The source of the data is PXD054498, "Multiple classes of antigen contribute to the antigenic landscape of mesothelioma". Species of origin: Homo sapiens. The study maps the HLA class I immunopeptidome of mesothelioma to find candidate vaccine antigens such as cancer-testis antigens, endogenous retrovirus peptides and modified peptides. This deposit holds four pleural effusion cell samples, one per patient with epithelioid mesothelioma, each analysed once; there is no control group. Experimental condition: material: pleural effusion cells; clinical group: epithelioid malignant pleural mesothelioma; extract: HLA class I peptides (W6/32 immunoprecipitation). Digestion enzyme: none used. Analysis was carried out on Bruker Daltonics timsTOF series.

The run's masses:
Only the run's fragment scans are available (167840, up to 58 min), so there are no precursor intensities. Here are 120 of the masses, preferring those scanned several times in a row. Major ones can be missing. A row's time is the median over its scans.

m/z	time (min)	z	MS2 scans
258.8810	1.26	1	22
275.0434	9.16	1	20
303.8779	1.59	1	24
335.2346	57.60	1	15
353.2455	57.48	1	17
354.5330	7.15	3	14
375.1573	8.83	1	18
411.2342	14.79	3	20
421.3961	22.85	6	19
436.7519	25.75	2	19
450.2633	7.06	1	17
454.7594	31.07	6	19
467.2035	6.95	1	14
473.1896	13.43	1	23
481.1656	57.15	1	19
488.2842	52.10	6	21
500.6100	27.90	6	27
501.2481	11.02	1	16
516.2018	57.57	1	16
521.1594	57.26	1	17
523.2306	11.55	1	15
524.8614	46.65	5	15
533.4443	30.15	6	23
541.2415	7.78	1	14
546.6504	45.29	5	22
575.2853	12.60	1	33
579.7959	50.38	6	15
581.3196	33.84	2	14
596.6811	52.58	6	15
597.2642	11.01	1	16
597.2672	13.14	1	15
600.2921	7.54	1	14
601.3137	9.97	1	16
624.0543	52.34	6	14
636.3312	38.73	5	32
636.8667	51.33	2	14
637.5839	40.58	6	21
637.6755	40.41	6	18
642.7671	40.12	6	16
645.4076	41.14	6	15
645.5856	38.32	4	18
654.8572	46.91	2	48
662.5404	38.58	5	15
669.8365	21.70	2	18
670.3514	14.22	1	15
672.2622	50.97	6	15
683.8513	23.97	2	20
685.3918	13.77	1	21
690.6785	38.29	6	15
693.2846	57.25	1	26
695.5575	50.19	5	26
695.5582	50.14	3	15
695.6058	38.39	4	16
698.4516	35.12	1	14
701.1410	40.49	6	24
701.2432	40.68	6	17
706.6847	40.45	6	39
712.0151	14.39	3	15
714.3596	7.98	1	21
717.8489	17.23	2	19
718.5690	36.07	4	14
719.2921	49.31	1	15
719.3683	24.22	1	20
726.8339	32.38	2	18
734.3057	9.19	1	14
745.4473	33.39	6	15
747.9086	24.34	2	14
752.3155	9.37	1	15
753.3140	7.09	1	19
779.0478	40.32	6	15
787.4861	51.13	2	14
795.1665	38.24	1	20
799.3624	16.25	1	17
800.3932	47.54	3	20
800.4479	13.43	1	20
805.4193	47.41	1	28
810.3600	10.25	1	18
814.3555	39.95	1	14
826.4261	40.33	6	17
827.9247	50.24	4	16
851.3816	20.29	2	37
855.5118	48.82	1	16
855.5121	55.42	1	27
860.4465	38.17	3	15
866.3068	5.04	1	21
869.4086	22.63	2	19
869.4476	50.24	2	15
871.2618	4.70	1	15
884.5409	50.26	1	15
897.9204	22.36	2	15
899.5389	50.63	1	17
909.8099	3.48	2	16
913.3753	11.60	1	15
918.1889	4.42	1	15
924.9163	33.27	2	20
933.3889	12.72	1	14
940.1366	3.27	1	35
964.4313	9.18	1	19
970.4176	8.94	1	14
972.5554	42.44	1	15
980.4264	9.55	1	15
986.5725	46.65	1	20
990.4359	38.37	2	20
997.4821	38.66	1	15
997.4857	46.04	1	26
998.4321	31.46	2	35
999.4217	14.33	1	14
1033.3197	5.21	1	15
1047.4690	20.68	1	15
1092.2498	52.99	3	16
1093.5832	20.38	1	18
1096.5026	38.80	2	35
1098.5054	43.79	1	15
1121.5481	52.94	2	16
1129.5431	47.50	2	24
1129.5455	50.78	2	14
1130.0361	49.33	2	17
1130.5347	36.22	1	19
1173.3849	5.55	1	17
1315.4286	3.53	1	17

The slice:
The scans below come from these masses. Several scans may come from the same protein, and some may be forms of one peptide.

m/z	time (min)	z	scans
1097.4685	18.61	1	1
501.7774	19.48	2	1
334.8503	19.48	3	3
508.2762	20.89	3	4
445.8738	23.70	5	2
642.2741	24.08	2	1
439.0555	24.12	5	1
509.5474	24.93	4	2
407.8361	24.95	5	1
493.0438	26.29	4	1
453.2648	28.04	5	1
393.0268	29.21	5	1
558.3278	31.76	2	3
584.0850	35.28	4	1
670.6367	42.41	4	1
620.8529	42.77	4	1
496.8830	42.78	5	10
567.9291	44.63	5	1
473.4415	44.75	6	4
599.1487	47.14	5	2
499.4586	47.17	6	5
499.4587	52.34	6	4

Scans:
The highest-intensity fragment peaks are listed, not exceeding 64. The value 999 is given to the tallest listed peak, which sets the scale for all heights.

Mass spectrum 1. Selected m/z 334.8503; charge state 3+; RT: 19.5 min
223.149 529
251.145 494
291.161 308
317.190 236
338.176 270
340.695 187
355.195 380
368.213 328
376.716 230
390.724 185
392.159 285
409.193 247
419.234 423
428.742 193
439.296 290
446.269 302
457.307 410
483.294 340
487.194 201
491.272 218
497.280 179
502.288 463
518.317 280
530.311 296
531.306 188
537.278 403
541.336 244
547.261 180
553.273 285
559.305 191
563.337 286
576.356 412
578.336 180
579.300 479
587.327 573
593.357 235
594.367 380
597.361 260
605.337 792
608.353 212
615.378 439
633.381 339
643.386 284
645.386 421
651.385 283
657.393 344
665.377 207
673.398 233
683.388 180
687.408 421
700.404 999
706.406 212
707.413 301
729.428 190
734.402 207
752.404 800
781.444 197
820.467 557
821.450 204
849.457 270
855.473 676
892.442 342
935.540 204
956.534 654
Possible peptides:
1. HISKKWGF, probability 99%
From: Large ribosomal subunit protein uL16 (RPL10, P27635) (or a close relative)
Assignments: 752.404 y_6; 820.467 b_7-NH3; 223.149 a_2; 251.145 b_2; 419.234 b_7++; 576.356 b_5-H2O; 457.307 int ISKK; 537.278 y_4; 594.367 b_5; 530.311 int SKKW; 338.176 b_3; 409.193 y_3; 376.716 y_6++; 734.402 y_6-H2O; 665.377 y_5; 531.306 int SKKW isotope; 390.724 b_6++

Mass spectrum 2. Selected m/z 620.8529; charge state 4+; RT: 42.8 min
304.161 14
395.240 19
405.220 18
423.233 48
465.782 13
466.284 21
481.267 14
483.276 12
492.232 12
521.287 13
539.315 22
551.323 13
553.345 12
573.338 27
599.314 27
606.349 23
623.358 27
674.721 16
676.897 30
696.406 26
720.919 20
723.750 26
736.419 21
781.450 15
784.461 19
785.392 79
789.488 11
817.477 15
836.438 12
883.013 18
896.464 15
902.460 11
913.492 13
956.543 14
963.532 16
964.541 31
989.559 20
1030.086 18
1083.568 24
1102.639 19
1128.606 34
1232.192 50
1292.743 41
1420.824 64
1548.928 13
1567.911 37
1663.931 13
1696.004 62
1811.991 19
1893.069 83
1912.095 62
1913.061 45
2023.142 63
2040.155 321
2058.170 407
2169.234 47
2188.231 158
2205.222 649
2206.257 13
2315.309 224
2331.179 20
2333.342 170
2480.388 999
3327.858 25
Possible peptides:
1. FKFPGRQKIHISKKWGFTKF, probability 99%
From: Large ribosomal subunit protein uL16 (RPL10, P27635) (or a close relative)
Assignments: 2480.388 precursor; 2205.222 y_18; 2058.170 y_17; 2040.155 y_17-H2O; 2315.309 b_19; 2333.342 y_19; 2188.231 y_18-NH3; 785.392 y_6; 1696.004 b_14; 423.233 b_3; 2169.234 b_18-H2O; 1567.911 b_13; 1128.606 y_9; 676.897 b_11++; 599.314 y_5; 989.559 b_8; 1102.639 b_9; 784.461 b_13++; 405.220 b_3-H2O; 896.464 y_7-NH3; 521.287 y_8++; 913.492 y_7; 2206.257 y_18 isotope

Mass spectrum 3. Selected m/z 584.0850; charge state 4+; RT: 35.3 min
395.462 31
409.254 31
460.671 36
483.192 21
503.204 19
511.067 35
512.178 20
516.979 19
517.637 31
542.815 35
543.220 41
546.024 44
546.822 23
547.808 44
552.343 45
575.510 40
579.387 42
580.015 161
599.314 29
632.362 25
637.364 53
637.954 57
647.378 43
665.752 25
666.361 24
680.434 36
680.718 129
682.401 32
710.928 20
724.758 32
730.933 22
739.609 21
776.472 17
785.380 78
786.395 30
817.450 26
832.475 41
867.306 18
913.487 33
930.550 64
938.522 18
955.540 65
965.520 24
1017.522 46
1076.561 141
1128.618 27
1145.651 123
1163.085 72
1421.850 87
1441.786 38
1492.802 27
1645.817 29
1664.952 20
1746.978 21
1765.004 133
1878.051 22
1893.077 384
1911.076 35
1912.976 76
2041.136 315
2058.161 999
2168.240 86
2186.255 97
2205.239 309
Relative to scan 2, the neutral mass is about 147.07 Da lighter. Shared peaks include that scan's y_5, y_6, y_7, y_9, y_17 and y_18. Shifted by that mass, divided by the ion's charge: that scan's b_13++ to 710.928 (b_12++ here), b_19 to 2168.240 (b_18 here).
Possible peptides:
1. KFPGRQKIHISKKWGFTKF, probability 99%
From: Large ribosomal subunit protein uL16 (RPL10, P27635) (or a close relative)
Assignments: 2058.161 y_17; 2041.136 y_17-NH3; 2205.239 y_18; 680.718 b_17+++; 2168.240 b_18; 785.380 y_6; 913.487 y_7; 786.395 y_6 isotope; 599.314 y_5; 1128.618 y_9; 546.822 b_9++; 710.928 b_12++; 516.979 b_13+++

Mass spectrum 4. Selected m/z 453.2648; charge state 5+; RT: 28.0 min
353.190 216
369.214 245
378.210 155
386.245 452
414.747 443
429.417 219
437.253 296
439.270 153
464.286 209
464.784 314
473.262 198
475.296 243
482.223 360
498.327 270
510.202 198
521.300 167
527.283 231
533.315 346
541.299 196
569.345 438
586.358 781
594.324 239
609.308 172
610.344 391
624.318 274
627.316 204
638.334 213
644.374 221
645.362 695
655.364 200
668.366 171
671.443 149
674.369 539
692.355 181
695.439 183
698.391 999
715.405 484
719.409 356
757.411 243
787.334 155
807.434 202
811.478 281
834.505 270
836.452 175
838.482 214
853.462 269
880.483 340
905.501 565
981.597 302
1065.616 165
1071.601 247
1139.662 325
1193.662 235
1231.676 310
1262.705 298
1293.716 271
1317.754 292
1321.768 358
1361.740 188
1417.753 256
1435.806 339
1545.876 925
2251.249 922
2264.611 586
Possible peptides:
1. SIRTKLQNKEHVIEALRRA, probability 90%
From: Large ribosomal subunit protein uL16 (RPL10, P27635)
Assignments: 698.391 y_6-NH3; 1545.876 y_13-H2O; 586.358 b_5; 715.405 y_6; 386.245 int RTK; 414.747 y_7++; 569.345 b_5-NH3; 1321.768 y_11; 1435.806 y_12; 1317.754 b_11-H2O; 811.478 y_7-NH3; 498.327 y_4-NH3; 1417.753 b_12-NH3; 1193.662 y_10; 464.286 y_8++; 668.366 b_11++

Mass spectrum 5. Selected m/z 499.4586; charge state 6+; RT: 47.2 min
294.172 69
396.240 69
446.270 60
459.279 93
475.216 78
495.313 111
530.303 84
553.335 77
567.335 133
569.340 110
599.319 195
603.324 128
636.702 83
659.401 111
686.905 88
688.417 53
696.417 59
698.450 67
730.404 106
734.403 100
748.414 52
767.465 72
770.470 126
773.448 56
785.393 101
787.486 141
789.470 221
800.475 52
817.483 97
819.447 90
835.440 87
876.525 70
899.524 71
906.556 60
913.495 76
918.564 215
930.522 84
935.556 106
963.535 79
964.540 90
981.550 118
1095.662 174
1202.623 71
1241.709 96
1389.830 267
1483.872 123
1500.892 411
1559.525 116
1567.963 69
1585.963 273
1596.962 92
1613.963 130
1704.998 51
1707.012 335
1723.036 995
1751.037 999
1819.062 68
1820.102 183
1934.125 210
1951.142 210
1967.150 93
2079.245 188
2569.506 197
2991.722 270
Relative to scan 2, this peptide measures about 511.33 Da heavier. The peaks in common include scan 2's y_5, y_6 and y_7. Shifted by that mass: scan 2's b_8 to 1500.892 (b_12 here), b_9 to 1613.963 (b_13 here), b_13 to 2079.245 (b_17 here).
Possible peptides:
1. RRAKFKFPGRQKIHISKKWGFTKF, probability 99%
From: Large ribosomal subunit protein uL16 (RPL10, P27635) (or a close relative)
Assignments: 1751.037 b_14; 1723.036 a_14; 1500.892 b_12; 1585.963 a_13; 2991.722 precursor; 1951.142 b_16; 1934.125 b_16-NH3; 599.319 y_5; 2079.245 b_17; 1095.662 b_18-NH3++; 787.486 b_6; 567.335 int PGRQK; 1613.963 b_13; 770.470 b_6-NH3; 1483.872 b_12-NH3; 495.313 b_4-NH3; 659.401 b_5; 785.393 y_6; 817.483 b_20+++; 1241.709 y_10; 459.279 b_7-NH3++; 1596.962 b_13-NH3; 686.905 b_11++; 530.303 int SKKW; 913.495 y_7; 294.172 y_2

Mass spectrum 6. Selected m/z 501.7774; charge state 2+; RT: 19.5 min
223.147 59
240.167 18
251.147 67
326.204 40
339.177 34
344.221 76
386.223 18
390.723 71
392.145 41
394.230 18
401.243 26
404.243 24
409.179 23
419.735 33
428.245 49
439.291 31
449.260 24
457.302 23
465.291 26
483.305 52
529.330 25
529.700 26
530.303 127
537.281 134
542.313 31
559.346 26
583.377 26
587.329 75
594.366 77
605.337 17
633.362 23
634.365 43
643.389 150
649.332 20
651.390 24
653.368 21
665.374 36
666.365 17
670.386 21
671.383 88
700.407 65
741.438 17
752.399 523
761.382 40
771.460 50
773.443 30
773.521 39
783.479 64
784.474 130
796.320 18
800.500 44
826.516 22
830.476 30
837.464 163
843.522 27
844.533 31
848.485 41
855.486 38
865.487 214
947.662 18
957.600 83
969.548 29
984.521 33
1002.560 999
Same neutral mass as scan 1, at another charge and at about the same time. Recurring here: scan 1's b_2, b_5, b_6++, y_4, y_5 and y_6.
Possible peptides:
1. HISKKWGF, probability 99%
From: Large ribosomal subunit protein uL16 (RPL10, P27635) (or a close relative)
Assignments: 752.399 y_6; 865.487 y_7; 837.464 b_7; 537.281 y_4; 530.303 int SKKW; 594.366 b_5; 344.221 int SKK; 390.723 b_6++; 251.147 b_2; 223.147 a_2; 665.374 y_5; 457.302 int ISKK; 409.179 y_3

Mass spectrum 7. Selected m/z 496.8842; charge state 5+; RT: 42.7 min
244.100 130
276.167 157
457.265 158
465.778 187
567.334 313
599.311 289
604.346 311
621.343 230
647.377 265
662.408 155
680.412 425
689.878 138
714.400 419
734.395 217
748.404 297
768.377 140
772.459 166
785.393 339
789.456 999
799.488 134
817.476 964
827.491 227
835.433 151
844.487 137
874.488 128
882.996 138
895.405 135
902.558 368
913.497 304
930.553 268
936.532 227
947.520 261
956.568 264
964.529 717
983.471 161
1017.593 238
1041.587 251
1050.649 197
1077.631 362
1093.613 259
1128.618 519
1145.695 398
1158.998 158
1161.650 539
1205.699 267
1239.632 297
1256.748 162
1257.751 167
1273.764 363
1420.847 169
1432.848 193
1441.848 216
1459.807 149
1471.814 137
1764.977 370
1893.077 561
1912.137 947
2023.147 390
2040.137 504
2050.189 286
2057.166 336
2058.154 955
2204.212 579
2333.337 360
Same neutral mass as scan 2, at another charge and at about the same time. The peaks in common include that scan's y_5, y_6, y_7, y_9, y_17 and y_19.
Possible peptides:
1. FKFPGRQKIHISKKWGFTKF, probability 99%
From: Large ribosomal subunit protein uL16 (RPL10, P27635) (or a close relative)
Assignments: 2058.154 y_17; 1128.618 y_9; 2040.137 y_17-H2O; 680.412 int PGRQKI; 2333.337 y_19; 785.393 y_6; 567.334 int PGRQK; 913.497 y_7; 599.311 y_5; 1041.587 y_8; 621.343 y_10++; 772.459 b_19+++; 457.265 y_7++; 276.167 b_2; 768.377 y_6-NH3; 689.878 y_11++; 874.488 y_14++

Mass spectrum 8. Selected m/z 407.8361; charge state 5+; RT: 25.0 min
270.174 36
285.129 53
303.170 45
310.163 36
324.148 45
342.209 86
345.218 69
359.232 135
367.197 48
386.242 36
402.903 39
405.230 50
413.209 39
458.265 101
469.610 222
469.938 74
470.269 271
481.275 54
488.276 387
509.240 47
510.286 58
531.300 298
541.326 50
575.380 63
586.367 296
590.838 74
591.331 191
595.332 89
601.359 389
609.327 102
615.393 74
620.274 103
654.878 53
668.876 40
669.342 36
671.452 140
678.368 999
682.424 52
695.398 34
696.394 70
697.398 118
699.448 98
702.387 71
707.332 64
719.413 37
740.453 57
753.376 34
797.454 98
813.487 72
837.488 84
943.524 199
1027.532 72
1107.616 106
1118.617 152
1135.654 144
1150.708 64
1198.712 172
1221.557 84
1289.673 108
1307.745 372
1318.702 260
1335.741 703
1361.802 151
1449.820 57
Possible peptides:
1. SIRTKLQNKEHVIEALR, probability 99%
From: Large ribosomal subunit protein uL16 (RPL10, P27635)
Assignments: 1335.741 b_11; 601.359 y_5; 488.276 y_4; 1307.745 a_11; 586.367 b_5; 470.269 y_4-H2O; 1318.702 b_11-NH3; 591.331 b_10-NH3++; 1198.712 b_10; 671.452 a_6; 359.232 y_3; 458.265 b_4; 699.448 b_6; 342.209 y_3-NH3; 837.488 y_7; 590.838 b_10-H2O++; 1449.820 y_12; 682.424 b_6-NH3; 509.240 int NKEH; 668.876 y_11++

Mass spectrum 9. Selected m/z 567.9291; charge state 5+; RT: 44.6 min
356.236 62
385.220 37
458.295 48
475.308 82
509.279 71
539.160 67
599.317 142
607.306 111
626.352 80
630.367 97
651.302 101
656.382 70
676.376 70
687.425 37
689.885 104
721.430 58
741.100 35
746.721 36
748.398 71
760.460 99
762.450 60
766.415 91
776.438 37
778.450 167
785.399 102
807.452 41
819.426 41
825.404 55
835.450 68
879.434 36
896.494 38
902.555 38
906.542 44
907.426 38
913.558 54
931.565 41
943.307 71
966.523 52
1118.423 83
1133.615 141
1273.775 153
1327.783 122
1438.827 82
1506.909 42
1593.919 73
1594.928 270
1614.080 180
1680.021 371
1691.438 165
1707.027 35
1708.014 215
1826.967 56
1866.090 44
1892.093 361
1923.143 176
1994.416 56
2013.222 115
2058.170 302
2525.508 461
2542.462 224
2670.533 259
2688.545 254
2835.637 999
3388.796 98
Relative to scan 5, the neutral mass is about 156.10 Da lighter. The peaks in common include scan 5's y_5 and y_6. Moved by the same mass: scan 5's b_14 to 1594.928 (b_13 here), b_17 to 1923.143 (b_16 here).
Possible peptides:
1. RAKFKFPGRQKIHISKKWGFTKF, probability 90%
From: Large ribosomal subunit protein uL16 (RPL10, P27635) (or a close relative)
Assignments: 2835.637 precursor; 1680.021 a_14; 2058.170 y_17; 1594.928 b_13; 2670.533 b_22; 2542.462 b_21; 1708.014 b_14; 1923.143 b_16; 778.450 b_6; 599.317 y_5; 1327.783 b_11-NH3; 689.885 y_11++; 785.399 y_6; 760.460 b_6-H2O; 356.236 b_3

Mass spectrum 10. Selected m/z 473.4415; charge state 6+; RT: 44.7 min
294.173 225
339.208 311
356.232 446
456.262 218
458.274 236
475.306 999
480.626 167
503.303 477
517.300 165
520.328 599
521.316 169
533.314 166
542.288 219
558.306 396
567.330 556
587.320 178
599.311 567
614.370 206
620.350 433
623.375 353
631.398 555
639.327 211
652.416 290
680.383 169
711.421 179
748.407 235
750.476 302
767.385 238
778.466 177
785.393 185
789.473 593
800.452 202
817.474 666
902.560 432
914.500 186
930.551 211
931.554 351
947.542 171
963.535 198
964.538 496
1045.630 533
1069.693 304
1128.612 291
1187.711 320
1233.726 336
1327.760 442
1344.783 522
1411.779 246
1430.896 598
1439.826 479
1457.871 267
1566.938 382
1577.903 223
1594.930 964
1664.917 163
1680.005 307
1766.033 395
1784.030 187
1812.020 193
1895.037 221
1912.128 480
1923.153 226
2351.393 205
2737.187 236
The same neutral mass as scan 9, in a different charge state and at about the same time. Recurring here: scan 9's b_3, b_6, b_13, b_16, y_5 and y_6.
Possible peptides:
1. RAKFKFPGRQKIHISKKWGFTKF, probability 99%
From: Large ribosomal subunit protein uL16 (RPL10, P27635) (or a close relative)
Assignments: 475.306 a_4; 1594.930 b_13; 599.311 y_5; 567.330 int PGRQK; 631.398 b_5; 1344.783 b_11; 503.303 b_4; 356.232 b_3; 1327.760 b_11-NH3; 1566.938 a_13; 339.208 b_3-NH3; 750.476 a_6; 1128.612 y_9; 1457.871 b_12; 767.385 y_6-H2O; 1923.153 b_16; 294.173 y_2; 1577.903 b_13-NH3; 542.288 y_4; 614.370 b_5-NH3; 785.393 y_6; 778.466 b_6

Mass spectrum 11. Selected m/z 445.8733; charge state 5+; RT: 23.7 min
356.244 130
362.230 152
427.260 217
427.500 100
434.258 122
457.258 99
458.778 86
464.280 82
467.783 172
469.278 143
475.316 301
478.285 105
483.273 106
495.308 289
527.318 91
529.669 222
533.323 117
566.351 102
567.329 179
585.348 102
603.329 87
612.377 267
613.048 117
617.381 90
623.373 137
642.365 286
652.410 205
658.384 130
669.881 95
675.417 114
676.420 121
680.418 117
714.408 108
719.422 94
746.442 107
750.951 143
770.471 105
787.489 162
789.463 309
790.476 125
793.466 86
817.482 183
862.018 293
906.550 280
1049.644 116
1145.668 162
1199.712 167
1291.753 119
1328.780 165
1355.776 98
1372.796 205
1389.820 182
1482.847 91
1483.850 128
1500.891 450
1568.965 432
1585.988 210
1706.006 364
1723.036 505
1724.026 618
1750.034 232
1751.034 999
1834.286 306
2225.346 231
Relative to scan 5, the neutral mass is about 766.38 Da lighter. The peaks in common include that scan's b_6, b_12 and b_14.
Possible peptides:
1. RRAKFKFPGRQKIHISKK, probability 90%
From: Large ribosomal subunit protein uL16 (RPL10, P27635) (or a close relative)
Assignments: 1751.034 b_14; 1724.026 a_14 isotope; 1723.036 a_14; 1500.891 b_12; 475.316 y_4; 495.308 b_4-NH3; 642.365 b_5-NH3; 612.377 y_5; 2225.346 precursor; 1372.796 b_11; 567.329 int PGRQK; 467.783 b_7++; 787.489 b_6; 362.230 y_3; 750.951 b_12++; 356.244 a_3; 1483.850 b_12-NH3; 1291.753 y_11; 680.418 int PGRQKI; 770.471 b_6-NH3; 1355.776 b_11-NH3; 1482.847 b_12-H2O; 458.778 b_7-H2O++

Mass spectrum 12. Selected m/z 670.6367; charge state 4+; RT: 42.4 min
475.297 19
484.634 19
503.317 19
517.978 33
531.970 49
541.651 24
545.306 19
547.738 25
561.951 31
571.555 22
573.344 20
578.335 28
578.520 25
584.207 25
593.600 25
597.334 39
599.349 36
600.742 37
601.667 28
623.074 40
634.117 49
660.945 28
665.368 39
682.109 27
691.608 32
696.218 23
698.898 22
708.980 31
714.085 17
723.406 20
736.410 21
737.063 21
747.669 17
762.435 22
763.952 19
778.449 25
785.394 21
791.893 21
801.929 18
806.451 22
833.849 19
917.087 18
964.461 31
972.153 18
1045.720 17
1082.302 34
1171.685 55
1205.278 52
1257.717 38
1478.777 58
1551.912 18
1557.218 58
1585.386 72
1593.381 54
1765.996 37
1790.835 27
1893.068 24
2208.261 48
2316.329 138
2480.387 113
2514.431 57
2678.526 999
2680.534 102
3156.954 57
Against scan 9, the neutral mass is about 156.09 Da lighter. Shared peaks include scan 9's y_6. Moved by the same mass: scan 9's b_14 to 1551.912 (b_13 here), b_22 to 2514.431 (b_21 here).
Possible peptides:
1. AKFKFPGRQKIHISKKWGFTKF, probability 75%
From: Large ribosomal subunit protein uL16 (RPL10, P27635) (or a close relative), if the peptide is right
Assignments: 2480.387 y_20; 2514.431 b_21; 1257.717 b_21++; 517.978 b_13+++; 778.449 y_19+++; 762.435 b_19+++; 785.394 y_6; 475.297 b_4; 1551.912 b_13

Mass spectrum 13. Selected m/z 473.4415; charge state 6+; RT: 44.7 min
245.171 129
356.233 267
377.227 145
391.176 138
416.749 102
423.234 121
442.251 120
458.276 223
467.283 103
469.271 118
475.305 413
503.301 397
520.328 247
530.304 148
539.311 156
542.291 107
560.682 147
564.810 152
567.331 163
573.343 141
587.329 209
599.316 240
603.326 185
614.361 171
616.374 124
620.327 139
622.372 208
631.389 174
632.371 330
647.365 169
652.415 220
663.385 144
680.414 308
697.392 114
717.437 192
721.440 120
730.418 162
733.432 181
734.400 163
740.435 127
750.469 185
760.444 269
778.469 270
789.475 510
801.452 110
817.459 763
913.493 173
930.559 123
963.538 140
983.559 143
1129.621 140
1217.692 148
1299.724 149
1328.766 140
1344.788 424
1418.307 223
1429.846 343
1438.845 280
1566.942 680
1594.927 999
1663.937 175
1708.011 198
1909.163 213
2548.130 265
The same precursor as scan 10 and at about the same time. Recurring here: that scan's b_3, b_4, b_5, b_6, b_11, b_13, y_4 and y_5.
Possible peptides:
1. RAKFKFPGRQKIHISKKWGFTKF, probability 90%
From: Large ribosomal subunit protein uL16 (RPL10, P27635) (or a close relative)
Assignments: 1594.927 b_13; 1566.942 a_13; 789.475 b_13-NH3++; 1344.788 b_11; 475.305 a_4; 503.301 b_4; 680.414 int PGRQKI; 778.469 b_6; 760.444 b_6-H2O; 356.233 b_3; 599.316 y_5; 1418.307 precursor++; 1708.011 b_14; 750.469 a_6; 631.389 b_5; 913.493 y_7; 614.361 b_5-NH3; 567.331 int PGRQK; 564.810 y_9++; 530.304 int SKKW; 377.227 y_3-H2O; 391.176 int WGF; 423.234 int FKF; 801.452 y_13-H2O++; 542.291 y_4

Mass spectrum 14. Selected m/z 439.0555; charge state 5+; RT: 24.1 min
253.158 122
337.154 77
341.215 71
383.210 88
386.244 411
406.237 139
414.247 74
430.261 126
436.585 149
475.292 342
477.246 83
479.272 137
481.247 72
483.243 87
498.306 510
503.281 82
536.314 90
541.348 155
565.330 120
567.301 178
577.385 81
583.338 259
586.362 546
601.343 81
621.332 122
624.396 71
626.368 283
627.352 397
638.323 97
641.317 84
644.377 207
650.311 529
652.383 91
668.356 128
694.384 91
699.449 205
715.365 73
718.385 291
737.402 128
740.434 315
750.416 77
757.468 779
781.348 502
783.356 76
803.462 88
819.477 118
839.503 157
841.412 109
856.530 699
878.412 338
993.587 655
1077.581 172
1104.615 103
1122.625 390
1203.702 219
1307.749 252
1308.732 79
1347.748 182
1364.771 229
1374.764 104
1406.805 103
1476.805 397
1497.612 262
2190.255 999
Relative to scan 4, this peptide measures about 71.05 Da lighter. Shared peaks include that scan's b_5 and b_11++. Shifted by that mass: scan 4's y_10 to 1122.625 (y_9 here), y_12 to 1364.771 (y_11 here).
Possible peptides:
1. SIRTKLQNKEHVIEALRR, probability 99%
From: Large ribosomal subunit protein uL16 (RPL10, P27635)
Assignments: 757.468 y_6; 856.530 y_7; 993.587 y_8; 586.362 b_5; 498.306 y_4-NH3; 386.244 int RTK; 627.352 y_5-NH3; 1122.625 y_9; 740.434 y_6-NH3; 626.368 y_5-H2O; 583.338 b_15+++; 1364.771 y_11; 644.377 y_5; 699.449 b_6; 1347.748 y_11-NH3; 839.503 y_7-NH3; 668.356 b_11++; 253.158 y_6+++; 1104.615 y_9-H2O; 803.462 y_13++; 414.247 b_7++; 341.215 b_6-H2O++

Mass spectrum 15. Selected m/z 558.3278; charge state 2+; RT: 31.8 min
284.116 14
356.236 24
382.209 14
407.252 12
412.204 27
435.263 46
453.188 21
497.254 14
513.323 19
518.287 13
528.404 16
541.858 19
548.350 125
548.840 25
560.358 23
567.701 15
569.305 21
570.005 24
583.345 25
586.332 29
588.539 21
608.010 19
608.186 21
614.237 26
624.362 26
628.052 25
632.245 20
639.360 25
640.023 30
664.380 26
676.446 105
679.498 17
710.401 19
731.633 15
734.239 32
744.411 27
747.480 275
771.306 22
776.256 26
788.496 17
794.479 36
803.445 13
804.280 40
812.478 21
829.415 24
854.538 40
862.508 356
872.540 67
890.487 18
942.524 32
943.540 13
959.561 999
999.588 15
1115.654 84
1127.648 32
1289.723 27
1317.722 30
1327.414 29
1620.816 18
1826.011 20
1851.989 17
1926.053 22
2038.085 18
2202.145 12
Possible peptides:
1. GVPDAKIRIF, probability 99%
From: Large ribosomal subunit protein uL16 (RPL10, P27635) (or a close relative)
Assignments: 959.561 y_8; 862.508 y_7; 747.480 y_6; 548.350 y_4; 676.446 y_5; 1115.654 precursor; 435.263 y_3; 942.524 y_8-NH3; 943.540 y_8-NH3 isotope

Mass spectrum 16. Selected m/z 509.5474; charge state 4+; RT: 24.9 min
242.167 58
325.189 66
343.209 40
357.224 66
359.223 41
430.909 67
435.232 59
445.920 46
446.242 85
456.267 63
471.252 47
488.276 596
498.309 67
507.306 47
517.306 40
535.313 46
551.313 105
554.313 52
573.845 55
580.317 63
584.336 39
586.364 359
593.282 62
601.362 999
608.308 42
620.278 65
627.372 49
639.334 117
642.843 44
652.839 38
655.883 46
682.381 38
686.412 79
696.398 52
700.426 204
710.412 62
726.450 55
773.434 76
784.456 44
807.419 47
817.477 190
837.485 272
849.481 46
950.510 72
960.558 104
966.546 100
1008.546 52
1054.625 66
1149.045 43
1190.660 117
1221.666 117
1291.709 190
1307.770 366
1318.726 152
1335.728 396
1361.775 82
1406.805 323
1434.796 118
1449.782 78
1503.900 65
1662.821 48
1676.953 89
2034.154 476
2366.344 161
Same neutral mass as scan 8, at another charge and at about the same time. Recurring here: that scan's b_5, b_11, y_3, y_4, y_5 and y_7.
Possible peptides:
1. SIRTKLQNKEHVIEALR, probability 99%
From: Large ribosomal subunit protein uL16 (RPL10, P27635)
Assignments: 601.362 y_5; 488.276 y_4; 1335.728 b_11; 586.364 b_5; 1406.805 a_12; 837.485 y_7; 700.426 y_6; 1318.726 b_11-NH3; 1434.796 b_12; 1190.660 y_10-H2O; 966.546 y_8; 1676.953 b_14; 446.242 y_11+++; 1449.782 y_12; 357.224 b_3; 471.252 y_4-NH3; 445.920 b_11+++; 535.313 b_9++; 359.223 y_3; 584.336 y_5-NH3

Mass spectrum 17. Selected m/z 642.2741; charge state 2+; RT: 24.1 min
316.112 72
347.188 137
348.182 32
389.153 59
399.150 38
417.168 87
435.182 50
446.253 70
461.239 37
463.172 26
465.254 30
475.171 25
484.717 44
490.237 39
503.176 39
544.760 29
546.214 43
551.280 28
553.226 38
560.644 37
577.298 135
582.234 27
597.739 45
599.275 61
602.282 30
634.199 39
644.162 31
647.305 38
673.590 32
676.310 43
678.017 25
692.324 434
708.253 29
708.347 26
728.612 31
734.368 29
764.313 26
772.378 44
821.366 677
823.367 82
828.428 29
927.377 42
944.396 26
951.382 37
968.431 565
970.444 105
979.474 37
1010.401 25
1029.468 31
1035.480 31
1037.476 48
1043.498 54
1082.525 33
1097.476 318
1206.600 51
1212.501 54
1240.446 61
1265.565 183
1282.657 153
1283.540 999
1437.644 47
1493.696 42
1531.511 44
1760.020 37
Possible peptides:
1. ADEFEDMVAEK, probability 99%
From: Large ribosomal subunit protein uL16 (RPL10, P27635)
Assignments: 1283.540 precursor; 821.366 y_7; 968.431 y_8; 692.324 y_6; 1097.476 y_9; 347.188 y_3; 577.298 y_5; 316.112 b_3; 446.253 y_4; 1212.501 y_10; 484.717 y_8++

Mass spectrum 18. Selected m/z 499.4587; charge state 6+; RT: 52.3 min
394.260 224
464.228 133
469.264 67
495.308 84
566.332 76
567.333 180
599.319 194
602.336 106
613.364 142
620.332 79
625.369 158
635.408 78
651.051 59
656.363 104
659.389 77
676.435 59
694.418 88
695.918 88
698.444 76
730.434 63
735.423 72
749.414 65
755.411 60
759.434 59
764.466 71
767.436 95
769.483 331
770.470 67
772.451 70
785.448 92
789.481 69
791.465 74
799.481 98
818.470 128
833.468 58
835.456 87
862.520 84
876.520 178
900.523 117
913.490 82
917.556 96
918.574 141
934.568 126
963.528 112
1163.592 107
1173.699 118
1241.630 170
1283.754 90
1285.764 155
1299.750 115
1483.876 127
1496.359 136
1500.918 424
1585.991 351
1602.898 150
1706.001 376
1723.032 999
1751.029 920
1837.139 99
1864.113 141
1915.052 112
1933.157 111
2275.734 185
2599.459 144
Same precursor as scan 5, but 5 min later. The peaks in common include that scan's b_5, b_12, b_14, y_5 and y_7.
Possible peptides:
1. RRAKFKFPGRQKIHISKKWGFTKF, probability 90%
From: Large ribosomal subunit protein uL16 (RPL10, P27635) (or a close relative)
Assignments: 1723.032 a_14; 1751.029 b_14; 1500.918 b_12; 769.483 b_6-H2O; 394.260 b_6++; 599.319 y_5; 567.333 int PGRQK; 1602.898 y_13-NH3; 1864.113 b_15; 1496.359 precursor++; 1483.876 b_12-NH3; 934.568 b_7; 1933.157 b_16-H2O; 917.556 b_7-NH3; 495.308 b_4-NH3; 913.490 y_7; 659.389 b_5; 770.470 b_6-NH3; 651.051 b_16+++

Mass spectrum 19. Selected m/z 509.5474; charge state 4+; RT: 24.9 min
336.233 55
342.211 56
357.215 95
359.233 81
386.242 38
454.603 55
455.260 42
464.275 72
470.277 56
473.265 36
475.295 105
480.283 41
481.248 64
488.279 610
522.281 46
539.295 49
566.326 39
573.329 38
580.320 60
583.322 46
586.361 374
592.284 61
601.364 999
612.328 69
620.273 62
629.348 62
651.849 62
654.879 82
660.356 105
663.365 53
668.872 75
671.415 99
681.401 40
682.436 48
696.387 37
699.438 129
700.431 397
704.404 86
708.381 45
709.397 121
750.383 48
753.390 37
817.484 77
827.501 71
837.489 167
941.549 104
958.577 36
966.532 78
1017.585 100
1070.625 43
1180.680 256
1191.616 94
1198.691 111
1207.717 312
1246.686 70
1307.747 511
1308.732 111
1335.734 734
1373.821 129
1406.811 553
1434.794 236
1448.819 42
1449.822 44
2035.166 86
The same precursor as scan 16 and at about the same time. The peaks in common include that scan's b_11, b_12, y_3, y_4, y_5, y_6, y_7 and y_8.
Possible peptides:
1. SIRTKLQNKEHVIEALR, probability 99%
From: Large ribosomal subunit protein uL16 (RPL10, P27635)
Assignments: 601.364 y_5; 1335.734 b_11; 488.279 y_4; 1406.811 a_12; 1307.747 a_11; 700.431 y_6; 586.361 b_5; 1180.680 b_10-H2O; 1434.794 b_12; 837.489 y_7; 699.438 b_6; 709.397 b_12-NH3++; 1198.691 b_10; 1308.732 a_11 isotope; 660.356 y_11-NH3++; 941.549 b_8; 357.215 b_3; 1191.616 y_10-NH3; 2035.166 precursor; 359.233 y_3; 966.532 y_8; 668.872 y_11++; 827.501 b_7; 470.277 y_4-H2O; 342.211 y_3-NH3; 539.295 y_9-NH3++; 682.436 b_6-NH3; 583.322 b_15+++; 1449.822 y_12; 386.242 int RTK

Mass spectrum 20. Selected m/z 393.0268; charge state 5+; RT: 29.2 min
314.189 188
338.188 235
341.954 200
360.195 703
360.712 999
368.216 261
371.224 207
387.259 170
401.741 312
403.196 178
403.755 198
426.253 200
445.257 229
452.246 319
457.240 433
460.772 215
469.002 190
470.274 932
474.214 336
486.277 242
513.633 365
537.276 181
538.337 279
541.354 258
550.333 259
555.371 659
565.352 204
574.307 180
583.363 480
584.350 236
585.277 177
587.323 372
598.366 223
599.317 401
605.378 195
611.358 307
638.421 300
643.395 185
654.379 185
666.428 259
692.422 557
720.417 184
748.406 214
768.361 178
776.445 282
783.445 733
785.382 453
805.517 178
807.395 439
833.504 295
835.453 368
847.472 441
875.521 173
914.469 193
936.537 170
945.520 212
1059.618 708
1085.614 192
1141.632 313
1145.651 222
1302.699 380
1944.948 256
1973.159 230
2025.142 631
Compared with scan 3, this peptide measures about 372.21 Da lighter. Recurring here: scan 3's y_5 and y_6. Moved by the same mass, divided by the ion's charge: scan 3's b_9++ to 360.712 (b_6++ here).
Possible peptides:
1. GRQKIHISKKWGFTKF, probability 99%
From: Large ribosomal subunit protein uL16 (RPL10, P27635) (or a close relative)
Assignments: 360.712 b_6++; 470.274 b_4; 555.371 a_5; 692.422 a_6; 583.363 b_5; 785.382 y_6; 457.240 y_7++; 599.317 y_5; 452.246 b_8-NH3++; 833.504 b_7; 460.772 b_8++; 565.352 b_5-H2O; 314.189 a_3; 654.379 precursor+++; 720.417 b_6; 768.361 y_6-NH3

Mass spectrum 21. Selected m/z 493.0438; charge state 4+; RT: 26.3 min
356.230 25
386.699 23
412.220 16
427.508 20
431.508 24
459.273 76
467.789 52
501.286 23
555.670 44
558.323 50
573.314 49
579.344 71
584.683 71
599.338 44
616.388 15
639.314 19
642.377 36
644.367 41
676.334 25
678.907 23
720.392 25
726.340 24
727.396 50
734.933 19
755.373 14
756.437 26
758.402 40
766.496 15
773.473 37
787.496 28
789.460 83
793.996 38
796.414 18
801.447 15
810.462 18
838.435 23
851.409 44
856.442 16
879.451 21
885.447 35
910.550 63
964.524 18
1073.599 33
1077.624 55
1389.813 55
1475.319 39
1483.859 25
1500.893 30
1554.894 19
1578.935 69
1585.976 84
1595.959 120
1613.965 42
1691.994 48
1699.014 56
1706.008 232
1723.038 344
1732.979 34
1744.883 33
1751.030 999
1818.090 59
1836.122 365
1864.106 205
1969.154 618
Compared with scan 11, the neutral mass is about 256.18 Da lighter. Recurring here: scan 11's b_6, b_7++, b_12 and b_14.
Possible peptides:
1. RRAKFKFPGRQKIHIS, probability 90%
From: Large ribosomal subunit protein uL16 (RPL10, P27635) (or a close relative)
Assignments: 1751.030 b_14; 1969.154 precursor; 1836.122 a_15; 1723.038 a_14; 1864.106 b_15; 1595.959 b_13-H2O; 1585.976 a_13; 459.273 b_7-NH3++; 579.344 y_5-H2O; 467.789 b_7++; 1613.965 b_13; 642.377 b_5-NH3; 1732.979 b_14-H2O; 1500.893 b_12; 787.496 b_6; 1483.859 b_12-NH3

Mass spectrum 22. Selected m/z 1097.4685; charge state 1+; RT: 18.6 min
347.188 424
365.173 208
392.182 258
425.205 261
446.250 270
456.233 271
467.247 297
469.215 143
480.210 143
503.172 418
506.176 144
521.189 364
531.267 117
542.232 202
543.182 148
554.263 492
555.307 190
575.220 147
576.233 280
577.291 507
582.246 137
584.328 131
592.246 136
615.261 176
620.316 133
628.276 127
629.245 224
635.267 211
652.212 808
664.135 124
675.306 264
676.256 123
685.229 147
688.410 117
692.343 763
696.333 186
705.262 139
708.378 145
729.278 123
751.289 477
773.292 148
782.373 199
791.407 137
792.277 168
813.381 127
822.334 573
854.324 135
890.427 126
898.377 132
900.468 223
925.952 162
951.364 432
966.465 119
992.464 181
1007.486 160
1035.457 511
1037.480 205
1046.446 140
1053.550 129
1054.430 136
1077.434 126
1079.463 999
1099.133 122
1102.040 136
Compared with scan 17, the neutral mass is about 186.07 Da lighter. Shared peaks include scan 17's y_3, y_4 and y_5.
Possible peptides:
1. EFEDMVAEK, probability 99%
From: Large ribosomal subunit protein uL16 (RPL10, P27635)
Assignments: 1079.463 precursor-H2O; 652.212 b_5; 692.343 y_6; 822.334 b_7; 577.291 y_5; 751.289 b_6; 951.364 b_8; 347.188 y_3; 503.172 b_4-H2O; 521.189 b_4; 446.250 y_4; 675.306 y_6-NH3

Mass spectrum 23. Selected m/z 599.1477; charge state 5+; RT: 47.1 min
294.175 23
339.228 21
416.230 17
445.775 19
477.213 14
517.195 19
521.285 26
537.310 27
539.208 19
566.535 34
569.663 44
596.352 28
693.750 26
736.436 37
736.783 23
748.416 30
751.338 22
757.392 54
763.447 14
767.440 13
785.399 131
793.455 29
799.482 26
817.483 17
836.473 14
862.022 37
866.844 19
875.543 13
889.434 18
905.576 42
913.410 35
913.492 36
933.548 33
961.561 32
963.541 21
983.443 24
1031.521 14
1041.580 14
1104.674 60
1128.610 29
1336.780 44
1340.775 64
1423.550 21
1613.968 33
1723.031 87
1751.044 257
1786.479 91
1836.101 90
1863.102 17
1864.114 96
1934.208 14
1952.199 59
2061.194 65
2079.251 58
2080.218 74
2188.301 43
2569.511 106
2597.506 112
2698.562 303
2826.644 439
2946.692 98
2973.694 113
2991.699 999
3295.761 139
Same neutral mass as scan 5, in a different charge state and at about the same time. The peaks in common include scan 5's b_13, b_14, b_17, b_20+++, y_2, y_6 and y_7.
Possible peptides:
1. RRAKFKFPGRQKIHISKKWGFTKF, probability 90%
From: Large ribosomal subunit protein uL16 (RPL10, P27635) (or a close relative)
Assignments: 2991.699 precursor; 2826.644 b_23; 2698.562 b_22; 1751.044 b_14; 785.399 y_6; 2597.506 b_21; 2569.511 a_21; 1864.114 b_15; 1836.101 a_15; 1723.031 a_14; 2061.194 b_17-H2O; 1340.775 b_22-H2O++; 2079.251 b_17; 736.436 b_18+++; 913.492 y_7; 1613.968 b_13; 1128.610 y_9; 693.750 b_17+++; 521.285 y_8++; 736.783 b_18+++ isotope; 294.175 y_2; 817.483 b_20+++; 1041.580 y_8

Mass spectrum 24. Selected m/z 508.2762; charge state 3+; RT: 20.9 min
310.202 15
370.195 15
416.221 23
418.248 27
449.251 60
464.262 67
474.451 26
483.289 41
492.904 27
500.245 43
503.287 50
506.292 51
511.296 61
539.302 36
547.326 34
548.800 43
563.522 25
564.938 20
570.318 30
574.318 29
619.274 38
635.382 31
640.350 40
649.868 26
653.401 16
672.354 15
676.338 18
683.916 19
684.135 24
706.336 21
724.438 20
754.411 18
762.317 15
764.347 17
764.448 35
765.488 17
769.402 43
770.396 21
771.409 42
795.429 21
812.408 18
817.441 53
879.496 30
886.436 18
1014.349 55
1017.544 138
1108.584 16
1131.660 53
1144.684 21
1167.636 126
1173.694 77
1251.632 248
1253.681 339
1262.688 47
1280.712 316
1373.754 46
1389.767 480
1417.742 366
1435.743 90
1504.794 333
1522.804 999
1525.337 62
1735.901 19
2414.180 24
Possible peptides:
1. SRGPLDKWRALHS, probability 99%
From: Large ribosomal subunit protein uL16 (RPL10, P27635)
Assignments: 1522.804 precursor; 1389.767 a_12; 1417.742 b_12; 1280.712 b_11; 1167.636 b_10; 511.296 b_5; 449.251 y_7++; 1262.688 b_11-H2O; 769.402 y_6; 548.800 b_9++; 640.350 y_11++; 879.496 y_7-H2O; 770.396 y_6 isotope; 754.411 b_7; 1108.584 y_9-NH3

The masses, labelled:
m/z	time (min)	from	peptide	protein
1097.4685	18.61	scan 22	EFEDMVAEK	RPL10
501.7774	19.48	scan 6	HISKKWGF	RPL10 (or a close relative)
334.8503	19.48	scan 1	HISKKWGF	RPL10 (or a close relative)
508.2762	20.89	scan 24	SRGPLDKWRALHS	RPL10
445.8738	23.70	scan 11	RRAKFKFPGRQKIHISKK	RPL10 (or a close relative)
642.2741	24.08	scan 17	ADEFEDMVAEK	RPL10
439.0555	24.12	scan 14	SIRTKLQNKEHVIEALRR	RPL10
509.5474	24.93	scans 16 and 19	SIRTKLQNKEHVIEALR	RPL10
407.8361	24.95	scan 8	SIRTKLQNKEHVIEALR	RPL10
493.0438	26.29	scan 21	RRAKFKFPGRQKIHIS	RPL10 (or a close relative)
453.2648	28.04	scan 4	SIRTKLQNKEHVIEALRRA	RPL10
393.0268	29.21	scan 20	GRQKIHISKKWGFTKF	RPL10 (or a close relative)
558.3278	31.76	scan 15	GVPDAKIRIF	RPL10 (or a close relative)
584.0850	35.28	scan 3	KFPGRQKIHISKKWGFTKF	RPL10 (or a close relative)
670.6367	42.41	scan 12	AKFKFPGRQKIHISKKWGFTKF (uncertain)	RPL10 (or a close relative), if the peptide is right
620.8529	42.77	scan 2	FKFPGRQKIHISKKWGFTKF	RPL10 (or a close relative)
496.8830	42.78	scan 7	FKFPGRQKIHISKKWGFTKF	RPL10 (or a close relative)
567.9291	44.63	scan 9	RAKFKFPGRQKIHISKKWGFTKF	RPL10 (or a close relative)
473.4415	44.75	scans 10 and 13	RAKFKFPGRQKIHISKKWGFTKF	RPL10 (or a close relative)
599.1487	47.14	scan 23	RRAKFKFPGRQKIHISKKWGFTKF	RPL10 (or a close relative)
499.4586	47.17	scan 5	RRAKFKFPGRQKIHISKKWGFTKF	RPL10 (or a close relative)
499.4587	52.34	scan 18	RRAKFKFPGRQKIHISKKWGFTKF	RPL10 (or a close relative)

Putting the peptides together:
- Scans 1, 2, 3, 4, 5, 6, 7, 8, 9, 10, 11, 13, 14, 15, 16, 17, 18, 19, 20, 21, 22, 23 and 24: 15 peptides of Large ribosomal subunit protein uL16 (RPL10, P27635). These scans cover residues 25-34, 137-176, 178-188 and 202-214 of its 214 residues. 9 of the peptides could also come from a close relative. Scan 12 may belong here too.